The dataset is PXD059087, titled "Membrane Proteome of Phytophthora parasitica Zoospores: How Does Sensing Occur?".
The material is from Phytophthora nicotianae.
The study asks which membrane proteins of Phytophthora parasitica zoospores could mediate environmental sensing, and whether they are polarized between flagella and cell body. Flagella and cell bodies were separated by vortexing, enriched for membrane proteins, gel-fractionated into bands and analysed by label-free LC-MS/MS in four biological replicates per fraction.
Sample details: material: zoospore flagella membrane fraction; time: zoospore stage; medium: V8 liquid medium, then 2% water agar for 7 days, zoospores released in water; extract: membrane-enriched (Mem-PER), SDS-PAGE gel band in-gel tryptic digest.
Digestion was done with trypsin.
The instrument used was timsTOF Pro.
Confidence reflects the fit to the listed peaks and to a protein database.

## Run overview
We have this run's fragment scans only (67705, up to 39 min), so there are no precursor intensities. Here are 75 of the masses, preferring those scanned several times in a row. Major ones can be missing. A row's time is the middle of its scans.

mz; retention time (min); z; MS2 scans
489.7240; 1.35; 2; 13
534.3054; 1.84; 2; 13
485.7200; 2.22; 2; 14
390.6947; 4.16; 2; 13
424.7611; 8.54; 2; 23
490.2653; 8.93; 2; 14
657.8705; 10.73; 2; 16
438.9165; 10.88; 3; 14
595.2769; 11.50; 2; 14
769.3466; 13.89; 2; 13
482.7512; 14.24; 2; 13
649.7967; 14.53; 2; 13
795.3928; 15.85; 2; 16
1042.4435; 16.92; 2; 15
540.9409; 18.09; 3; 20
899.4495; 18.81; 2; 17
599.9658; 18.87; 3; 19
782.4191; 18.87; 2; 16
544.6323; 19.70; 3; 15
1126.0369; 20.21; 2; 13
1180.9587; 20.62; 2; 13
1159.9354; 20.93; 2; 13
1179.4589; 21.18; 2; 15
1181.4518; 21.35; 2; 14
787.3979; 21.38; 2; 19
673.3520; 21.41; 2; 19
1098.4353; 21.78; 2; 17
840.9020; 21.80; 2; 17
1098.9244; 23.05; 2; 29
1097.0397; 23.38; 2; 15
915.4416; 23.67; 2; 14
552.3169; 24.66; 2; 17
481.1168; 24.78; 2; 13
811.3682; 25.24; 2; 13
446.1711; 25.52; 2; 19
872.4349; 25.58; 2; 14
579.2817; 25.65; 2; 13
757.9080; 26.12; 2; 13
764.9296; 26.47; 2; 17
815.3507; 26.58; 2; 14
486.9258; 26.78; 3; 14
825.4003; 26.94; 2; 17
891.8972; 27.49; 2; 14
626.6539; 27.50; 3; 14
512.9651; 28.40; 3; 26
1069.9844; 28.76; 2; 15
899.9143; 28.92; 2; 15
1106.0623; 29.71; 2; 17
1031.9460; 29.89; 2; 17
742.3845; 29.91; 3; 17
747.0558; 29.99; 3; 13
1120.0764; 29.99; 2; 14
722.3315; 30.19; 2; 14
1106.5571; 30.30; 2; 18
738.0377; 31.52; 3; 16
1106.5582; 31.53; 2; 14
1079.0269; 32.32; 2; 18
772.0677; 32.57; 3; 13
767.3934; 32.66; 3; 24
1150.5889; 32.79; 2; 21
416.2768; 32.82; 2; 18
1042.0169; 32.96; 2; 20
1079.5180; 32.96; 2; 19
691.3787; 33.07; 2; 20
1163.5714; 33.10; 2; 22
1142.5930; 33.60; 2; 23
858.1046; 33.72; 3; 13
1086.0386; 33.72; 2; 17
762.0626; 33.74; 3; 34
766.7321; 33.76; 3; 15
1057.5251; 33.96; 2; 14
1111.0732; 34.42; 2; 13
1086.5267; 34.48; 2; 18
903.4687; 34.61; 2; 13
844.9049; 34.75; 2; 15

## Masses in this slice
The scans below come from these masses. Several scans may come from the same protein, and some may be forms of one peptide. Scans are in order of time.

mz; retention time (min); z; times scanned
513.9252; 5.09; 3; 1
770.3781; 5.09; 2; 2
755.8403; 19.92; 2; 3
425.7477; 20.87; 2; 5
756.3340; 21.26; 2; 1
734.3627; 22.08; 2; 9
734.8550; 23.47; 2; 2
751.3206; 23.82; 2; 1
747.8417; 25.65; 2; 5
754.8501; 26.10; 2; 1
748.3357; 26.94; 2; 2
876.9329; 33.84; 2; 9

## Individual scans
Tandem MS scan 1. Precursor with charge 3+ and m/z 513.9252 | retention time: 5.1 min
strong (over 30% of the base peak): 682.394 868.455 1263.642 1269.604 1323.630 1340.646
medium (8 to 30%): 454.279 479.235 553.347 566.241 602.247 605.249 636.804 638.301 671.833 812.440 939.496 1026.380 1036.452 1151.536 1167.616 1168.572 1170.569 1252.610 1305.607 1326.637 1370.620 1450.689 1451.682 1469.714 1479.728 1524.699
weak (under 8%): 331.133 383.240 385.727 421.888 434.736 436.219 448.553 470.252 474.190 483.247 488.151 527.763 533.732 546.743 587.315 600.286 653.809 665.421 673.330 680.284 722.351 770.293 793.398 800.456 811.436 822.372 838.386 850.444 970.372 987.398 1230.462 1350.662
Assigned peaks:
y3	383.240
y4	454.279
y5	553.347
y6	682.394
y7	811.436
y8	868.455
y8(2+)	434.736
y9	939.496
y9(2+)	470.252
y10(2+)	527.763
y11	1168.572
y12	1269.604
y13	1340.646
b10	987.398
y8-H2O	850.444
y11-NH3	1151.536
y13-NH3	1323.630
y14-H2O	1450.689
y14-NH3	1451.682
b10-NH3	970.372
Likeliest peptide: AQATNDAGEEVAVHK
Chance of being right: 0.90
Source protein: Peptidyl-tRNA hydrolase (AM587_10013152, A0A0W8BZN4)

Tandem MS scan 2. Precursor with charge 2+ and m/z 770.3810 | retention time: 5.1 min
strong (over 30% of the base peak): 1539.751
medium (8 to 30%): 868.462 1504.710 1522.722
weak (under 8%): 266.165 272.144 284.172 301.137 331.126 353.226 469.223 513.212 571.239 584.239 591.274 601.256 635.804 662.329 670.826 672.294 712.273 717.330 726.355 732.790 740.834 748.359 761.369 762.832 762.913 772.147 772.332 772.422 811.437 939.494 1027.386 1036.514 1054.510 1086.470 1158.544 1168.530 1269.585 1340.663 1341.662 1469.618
The same neutral mass as scan 1, at another charge and at about the same time. The peaks in common include scan 1's y7, y8, y9, y12 and y13.
Assigned peaks:
y2	284.172
y7	811.437
y8	868.462
y9	939.494
y10	1054.510
y12	1269.585
y13	1340.663
y13(2+)	670.826
b6	601.256
b7	672.294
b11	1086.470
y10-H2O	1036.514
y14-NH3(2+)	726.355
b6-NH3	584.239
parent-H2O(2+)	761.369
y13 iso1	1341.662
Likeliest peptide: AQATNDAGEEVAVHK
Chance of being right: 0.99
Source protein: Peptidyl-tRNA hydrolase (AM587_10013152, A0A0W8BZN4)

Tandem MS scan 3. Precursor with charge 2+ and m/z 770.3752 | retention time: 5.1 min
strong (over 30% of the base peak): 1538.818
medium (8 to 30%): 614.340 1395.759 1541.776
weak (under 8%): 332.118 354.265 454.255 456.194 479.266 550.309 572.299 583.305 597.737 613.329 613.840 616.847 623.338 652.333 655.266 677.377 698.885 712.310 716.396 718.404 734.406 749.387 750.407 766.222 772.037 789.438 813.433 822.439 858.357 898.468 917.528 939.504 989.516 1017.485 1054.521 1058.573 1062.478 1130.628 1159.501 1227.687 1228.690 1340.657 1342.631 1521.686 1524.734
Same precursor as scan 2 and at about the same time. Shared peaks include that scan's y9, y10 and y13.
Assigned peaks:
y9	939.504
y10	1054.521
y13	1340.657
b9	858.357
b7-NH3	655.266
Likeliest peptide: AQATNDAGEEVAVHK
Chance of being right: 0.90
Source protein: Peptidyl-tRNA hydrolase (AM587_10013152, A0A0W8BZN4)

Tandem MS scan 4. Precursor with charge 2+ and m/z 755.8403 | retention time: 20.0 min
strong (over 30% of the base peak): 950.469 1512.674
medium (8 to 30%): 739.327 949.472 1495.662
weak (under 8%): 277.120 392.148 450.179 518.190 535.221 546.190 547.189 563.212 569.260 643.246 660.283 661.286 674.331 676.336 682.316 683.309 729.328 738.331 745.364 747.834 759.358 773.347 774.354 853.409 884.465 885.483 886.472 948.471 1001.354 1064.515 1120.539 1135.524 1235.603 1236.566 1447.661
Assigned peaks:
y6	738.331
y8	948.471
b2	277.120
b3	392.148
b5	563.212
b7	773.347
y6-CH4SO	674.331
y8-CH4SO	884.465
b5-NH3	546.190
b6-NH3	643.246
a5	535.221
Likeliest peptide: FEDGNPIGNC[Carbamidomethyl]M[Oxidation]IK
Chance of being right: 0.90
Source protein: Peptidyl-tRNA hydrolase (AM587_10013152, A0A0W8BZN4)

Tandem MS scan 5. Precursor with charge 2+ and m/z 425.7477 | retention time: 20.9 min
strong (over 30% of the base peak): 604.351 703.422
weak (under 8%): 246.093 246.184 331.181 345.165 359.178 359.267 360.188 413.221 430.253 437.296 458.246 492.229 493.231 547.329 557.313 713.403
Assigned peaks:
y2	246.184
y3	359.267
y5	547.329
y6	604.351
y7	703.422
b5	492.229
int(GGM)	246.093
int(GGMI)	359.178
Likeliest peptide: FVGGMIVK
Chance of being right: 0.99
Source protein: Peptidyl-tRNA hydrolase (AM587_10013152, A0A0W8BZN4)

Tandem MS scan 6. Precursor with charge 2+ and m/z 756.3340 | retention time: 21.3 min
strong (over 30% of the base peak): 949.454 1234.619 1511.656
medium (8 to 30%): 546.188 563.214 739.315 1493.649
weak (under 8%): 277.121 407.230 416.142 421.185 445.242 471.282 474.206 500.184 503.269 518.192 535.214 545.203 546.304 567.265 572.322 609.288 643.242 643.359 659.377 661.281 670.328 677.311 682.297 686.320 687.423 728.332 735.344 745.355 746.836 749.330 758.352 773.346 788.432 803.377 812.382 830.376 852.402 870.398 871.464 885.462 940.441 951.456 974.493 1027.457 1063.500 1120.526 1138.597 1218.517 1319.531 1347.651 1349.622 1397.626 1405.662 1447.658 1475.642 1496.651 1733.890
Relative to scan 4, this peptide measures about 0.99 Da heavier. The peaks in common include scan 4's b2, b5 and b7. Shifted by that mass: that scan's y6 to 739.315, y8 to 949.454.
Assigned peaks:
y3	407.230
y4	567.265
y5	682.297
y6	739.315
y7	852.402
y8	949.454
y9	1063.500
y10	1120.526
b2	277.121
b5	563.214
b7	773.346
b8	830.376
y4-CH4SO	503.269
y8-CH4SO	885.462
y11-NH3	1218.517
b5-H2O	545.203
b5-NH3	546.188
b6-NH3	643.242
a7	745.355
parent	1511.656
int(EDGN)	416.142
Likeliest peptide: FEDGNPIGN[Deamidated]C[Carbamidomethyl]M[Oxidation]IK
Chance of being right: 0.99
Source protein: Peptidyl-tRNA hydrolase (AM587_10013152, A0A0W8BZN4)

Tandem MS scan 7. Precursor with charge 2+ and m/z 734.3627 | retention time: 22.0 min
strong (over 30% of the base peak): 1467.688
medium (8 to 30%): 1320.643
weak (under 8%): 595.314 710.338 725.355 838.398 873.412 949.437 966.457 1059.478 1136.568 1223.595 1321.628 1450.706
Assigned peaks:
y5	595.314
y6	710.338
y7	838.398
y8	966.457
y10	1136.568
y11	1223.595
y12	1320.643
b8	873.412
b10	1059.478
y8-NH3	949.437
parent-H2O(2+)	725.355
Likeliest peptide: FPSGLQQDGEYVK
Chance of being right: 0.99
Source protein: Peptidyl-tRNA hydrolase (AM587_10013152, A0A0W8BZN4)

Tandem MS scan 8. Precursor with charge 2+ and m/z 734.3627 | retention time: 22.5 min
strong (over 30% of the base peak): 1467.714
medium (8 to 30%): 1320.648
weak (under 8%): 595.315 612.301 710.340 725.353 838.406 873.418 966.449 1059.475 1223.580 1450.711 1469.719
Same precursor as scan 7. The peaks in common include scan 7's b8, b10, y5, y6, y7, y8, y11 and y12.
Assigned peaks:
y5	595.315
y6	710.340
y7	838.406
y8	966.449
y11	1223.580
y11(2+)	612.301
y12	1320.648
b8	873.418
b10	1059.475
parent-H2O(2+)	725.353
parent	1467.714
Likeliest peptide: FPSGLQQDGEYVK
Chance of being right: 0.99
Source protein: Peptidyl-tRNA hydrolase (AM587_10013152, A0A0W8BZN4)

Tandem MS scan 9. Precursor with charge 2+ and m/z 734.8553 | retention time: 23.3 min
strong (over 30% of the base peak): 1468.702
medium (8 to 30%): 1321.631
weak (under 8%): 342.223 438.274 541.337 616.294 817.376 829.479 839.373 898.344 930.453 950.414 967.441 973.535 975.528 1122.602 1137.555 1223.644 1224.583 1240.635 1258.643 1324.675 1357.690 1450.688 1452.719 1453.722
Relative to scan 7, this peptide measures about 0.99 Da heavier. Shifted by that mass: scan 7's y7 to 839.373, y8 to 967.441, y10 to 1137.555, y11 to 1224.583, y12 to 1321.631.
Assigned peaks:
y7	839.373
y8	967.441
y10	1137.555
y11	1224.583
y12	1321.631
y8-NH3	950.414
parent	1468.702
Likeliest peptide: FPSGLQQ[Deamidated]DGEYVK
Chance of being right: 0.80
Source protein: Peptidyl-tRNA hydrolase (AM587_10013152, A0A0W8BZN4), if the peptide is right

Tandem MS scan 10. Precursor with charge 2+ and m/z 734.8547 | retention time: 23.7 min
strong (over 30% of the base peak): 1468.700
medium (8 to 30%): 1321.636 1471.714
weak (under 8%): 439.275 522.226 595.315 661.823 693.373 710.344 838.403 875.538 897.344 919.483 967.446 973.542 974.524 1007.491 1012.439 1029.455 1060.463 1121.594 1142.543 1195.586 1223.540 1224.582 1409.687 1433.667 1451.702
Against scan 7, this peptide measures about 0.98 Da heavier. Shared peaks include scan 7's y5, y6 and y7. Moved by the same mass: scan 7's b10 to 1060.463, y8 to 967.446, y11 to 1224.582, y12 to 1321.636.
Assigned peaks:
y5	595.315
y6	710.344
y7	838.403
y8	967.446
y11	1224.582
y12	1321.636
b10	1060.463
b11	1223.540
Likeliest peptide: FPSGLQ[Deamidated]QDGEYVK
Chance of being right: 0.95
Source protein: Peptidyl-tRNA hydrolase (AM587_10013152, A0A0W8BZN4)

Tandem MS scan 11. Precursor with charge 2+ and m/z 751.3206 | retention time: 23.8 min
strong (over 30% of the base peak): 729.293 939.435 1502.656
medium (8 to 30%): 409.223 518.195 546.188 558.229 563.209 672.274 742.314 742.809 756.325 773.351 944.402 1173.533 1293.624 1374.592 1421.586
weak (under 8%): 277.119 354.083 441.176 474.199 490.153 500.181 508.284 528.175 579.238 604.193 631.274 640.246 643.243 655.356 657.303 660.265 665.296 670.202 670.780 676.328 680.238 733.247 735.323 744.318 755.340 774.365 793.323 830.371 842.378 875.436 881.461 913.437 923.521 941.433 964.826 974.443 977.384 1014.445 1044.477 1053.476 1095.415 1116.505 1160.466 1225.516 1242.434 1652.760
Compared with scan 4, the neutral mass is about 9.04 Da lighter. Recurring here: scan 4's b2, b5 and b7. Shifted by that mass: that scan's y6 to 729.293, y8 to 939.435.
Assigned peaks:
y4	558.229
y5	672.274
y6	729.293
y7	842.378
y8	939.435
y9	1053.476
y11	1225.516
b2	277.119
b5	563.209
b6	660.265
b7	773.351
b8	830.371
b10	1095.415
b11	1242.434
y6-CH4SO	665.296
y8-CH4SO	875.436
b5-NH3	546.188
b6-NH3	643.243
b7-H2O	755.340
b7-NH3	756.325
parent-H2O(2+)	742.314
parent-NH3(2+)	742.809
int(PIGNC[Trioxidation]M[Oxidation])	680.238
Likeliest peptide: FEDGNPIGNC[Trioxidation]M[Oxidation]IK
Chance of being right: 0.90
Source protein: Peptidyl-tRNA hydrolase (AM587_10013152, A0A0W8BZN4)

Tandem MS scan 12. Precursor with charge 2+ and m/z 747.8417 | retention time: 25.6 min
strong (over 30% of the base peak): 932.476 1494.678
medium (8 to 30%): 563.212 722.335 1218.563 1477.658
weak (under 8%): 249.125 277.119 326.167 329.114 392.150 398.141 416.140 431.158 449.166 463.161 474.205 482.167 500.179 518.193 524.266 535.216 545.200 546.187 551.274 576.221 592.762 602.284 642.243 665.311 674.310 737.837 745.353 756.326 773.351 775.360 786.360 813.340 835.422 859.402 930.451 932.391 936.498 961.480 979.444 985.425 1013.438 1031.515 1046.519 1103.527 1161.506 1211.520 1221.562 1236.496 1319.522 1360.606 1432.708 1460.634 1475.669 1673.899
Compared with scan 4, the neutral mass is about 16.00 Da lighter. Recurring here: scan 4's b2, b3, b5 and b7. Moved by the same mass: scan 4's y6 to 722.335, y8 to 932.476.
Assigned peaks:
y4	551.274
y5	665.311
y6	722.335
y7	835.422
y8	932.476
y9	1046.519
y10	1103.527
y11	1218.563
y12(2+)	674.310
b2	277.119
b3	392.150
b4	449.166
b5	563.212
b7	773.351
b4-H2O	431.158
b5-H2O	545.200
b5-NH3	546.187
b7-NH3	756.326
b8-NH3	813.340
a2	249.125
a5	535.216
a7	745.353
parent	1494.678
int(EDGN)	416.140
Likeliest peptide: FEDGNPIGNC[Carbamidomethyl]MIK
Chance of being right: 0.99
Source protein: Peptidyl-tRNA hydrolase (AM587_10013152, A0A0W8BZN4)

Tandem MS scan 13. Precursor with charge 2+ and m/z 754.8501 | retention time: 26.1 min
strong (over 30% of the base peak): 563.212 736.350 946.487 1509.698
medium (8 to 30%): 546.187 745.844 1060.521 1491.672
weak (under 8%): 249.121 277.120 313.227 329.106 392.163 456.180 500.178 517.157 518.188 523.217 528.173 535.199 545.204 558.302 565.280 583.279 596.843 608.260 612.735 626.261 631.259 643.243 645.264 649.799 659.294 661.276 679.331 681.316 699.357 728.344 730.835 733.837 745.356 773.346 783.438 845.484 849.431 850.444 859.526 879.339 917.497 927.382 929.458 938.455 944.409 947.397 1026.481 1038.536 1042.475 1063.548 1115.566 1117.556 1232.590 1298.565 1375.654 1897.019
Compared with scan 12, the neutral mass is about 14.02 Da heavier. Shared peaks include scan 12's b2, b5 and b7. Shifted by that mass: scan 12's y4 to 565.280, y5 to 679.331, y6 to 736.350, y7 to 849.431, y8 to 946.487.
Assigned peaks:
y4	565.280
y5	679.331
y6	736.350
y7	849.431
y8	946.487
y9	1060.521
y10	1117.556
y11	1232.590
y12(2+)	681.316
b2	277.120
b5	563.212
b7	773.346
b9	944.409
y8-NH3	929.458
b5-H2O	545.204
b5-NH3	546.187
b6-NH3	643.243
b9-NH3	927.382
a2	249.121
a7	745.356
parent-H2O(2+)	745.844
Likeliest peptide: FEDGNPIGNC[Propionamide]MIK
Chance of being right: 0.70
Source protein: Peptidyl-tRNA hydrolase (AM587_10013152, A0A0W8BZN4), if the peptide is right

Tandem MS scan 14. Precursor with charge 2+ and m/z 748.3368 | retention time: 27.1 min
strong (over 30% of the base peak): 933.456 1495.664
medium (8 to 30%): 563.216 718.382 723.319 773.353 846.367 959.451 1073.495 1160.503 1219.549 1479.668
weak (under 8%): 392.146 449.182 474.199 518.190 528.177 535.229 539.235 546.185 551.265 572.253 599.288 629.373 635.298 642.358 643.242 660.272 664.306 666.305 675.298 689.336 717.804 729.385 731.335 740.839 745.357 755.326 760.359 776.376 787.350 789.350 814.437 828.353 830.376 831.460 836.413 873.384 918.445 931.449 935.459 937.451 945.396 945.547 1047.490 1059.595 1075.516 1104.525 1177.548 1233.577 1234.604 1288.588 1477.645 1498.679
Against scan 12, the neutral mass is about 0.99 Da heavier. Shared peaks include that scan's b3, b5, b7 and y4. Shifted by that mass: scan 12's y5 to 666.305, y6 to 723.319, y7 to 836.413, y8 to 933.456, y9 to 1047.490.
Assigned peaks:
y4	551.265
y5	666.305
y6	723.319
y7	836.413
y8	933.456
y9	1047.490
y10	1104.525
y11	1219.549
b3	392.146
b5	563.216
b6	660.272
b7	773.353
b8	830.376
b9	945.396
b5-NH3	546.185
b6-NH3	643.242
b7-H2O	755.326
a7	745.357
parent	1495.664
Likeliest peptide: FEDGNPIGN[Deamidated]C[Carbamidomethyl]MIK
Chance of being right: 0.99
Source protein: Peptidyl-tRNA hydrolase (AM587_10013152, A0A0W8BZN4)

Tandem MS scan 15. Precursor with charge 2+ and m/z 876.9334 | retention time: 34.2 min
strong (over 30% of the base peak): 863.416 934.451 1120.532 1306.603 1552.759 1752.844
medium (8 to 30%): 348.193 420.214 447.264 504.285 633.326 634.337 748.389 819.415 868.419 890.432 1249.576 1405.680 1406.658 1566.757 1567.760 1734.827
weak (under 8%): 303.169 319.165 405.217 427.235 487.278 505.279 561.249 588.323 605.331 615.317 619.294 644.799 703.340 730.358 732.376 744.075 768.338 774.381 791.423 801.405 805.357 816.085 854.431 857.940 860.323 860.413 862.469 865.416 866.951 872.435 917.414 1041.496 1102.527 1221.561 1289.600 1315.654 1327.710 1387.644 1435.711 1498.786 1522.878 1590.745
Assigned peaks:
y3	319.165
y4	420.214
y6	634.337
y7	748.389
y8	863.416
y9	934.451
y10	1120.532
y11	1249.576
y12	1306.603
y13	1405.680
y13(2+)	703.340
y14	1552.759
b3	348.193
b4	447.264
b5	504.285
b6	633.326
b7	819.415
b8	890.432
y9-NH3	917.414
y10-H2O	1102.527
y12-H2O(2+)	644.799
y13-H2O	1387.644
b6-H2O	615.317
b7-H2O	801.405
b8-H2O	872.435
b12-H2O	1315.654
a6	605.331
parent-NH3(2+)	868.419
Likeliest peptide: SLFVGEWADNTITN[Deamidated]GK
Chance of being right: 0.95
Source protein: Peptidyl-tRNA hydrolase (AM587_10013152, A0A0W8BZN4)

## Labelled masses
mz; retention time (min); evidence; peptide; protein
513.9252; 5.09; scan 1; AQATNDAGEEVAVHK; Peptidyl-tRNA hydrolase (A0A0W8BZN4)
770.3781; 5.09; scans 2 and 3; AQATNDAGEEVAVHK; Peptidyl-tRNA hydrolase (A0A0W8BZN4)
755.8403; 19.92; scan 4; FEDGNPIGNC[Carbamidomethyl]M[Oxidation]IK; Peptidyl-tRNA hydrolase (A0A0W8BZN4)
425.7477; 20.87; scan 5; FVGGMIVK; Peptidyl-tRNA hydrolase (A0A0W8BZN4)
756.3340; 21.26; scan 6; FEDGNPIGN[Deamidated]C[Carbamidomethyl]M[Oxidation]IK; Peptidyl-tRNA hydrolase (A0A0W8BZN4)
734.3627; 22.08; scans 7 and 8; FPSGLQQDGEYVK; Peptidyl-tRNA hydrolase (A0A0W8BZN4)
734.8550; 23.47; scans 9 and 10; FPSGLQ[Deamidated]QDGEYVK; Peptidyl-tRNA hydrolase (A0A0W8BZN4)
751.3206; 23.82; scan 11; FEDGNPIGNC[Trioxidation]M[Oxidation]IK; Peptidyl-tRNA hydrolase (A0A0W8BZN4)
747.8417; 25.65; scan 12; FEDGNPIGNC[Carbamidomethyl]MIK; Peptidyl-tRNA hydrolase (A0A0W8BZN4)
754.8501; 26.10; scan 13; FEDGNPIGNC[Propionamide]MIK (uncertain); Peptidyl-tRNA hydrolase (A0A0W8BZN4), if the peptide is right
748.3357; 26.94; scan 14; FEDGNPIGN[Deamidated]C[Carbamidomethyl]MIK; Peptidyl-tRNA hydrolase (A0A0W8BZN4)
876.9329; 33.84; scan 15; SLFVGEWADNTITN[Deamidated]GK; Peptidyl-tRNA hydrolase (A0A0W8BZN4)

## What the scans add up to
- Scans 1, 2, 3, 4, 5, 6, 7, 8, 10, 11, 12, 14 and 15: 5 peptides of Peptidyl-tRNA hydrolase (AM587_10013152, A0A0W8BZN4). These scans cover residues 711-726 and 739-787 of its 789 residues. Scans 9 and 13 may belong here too.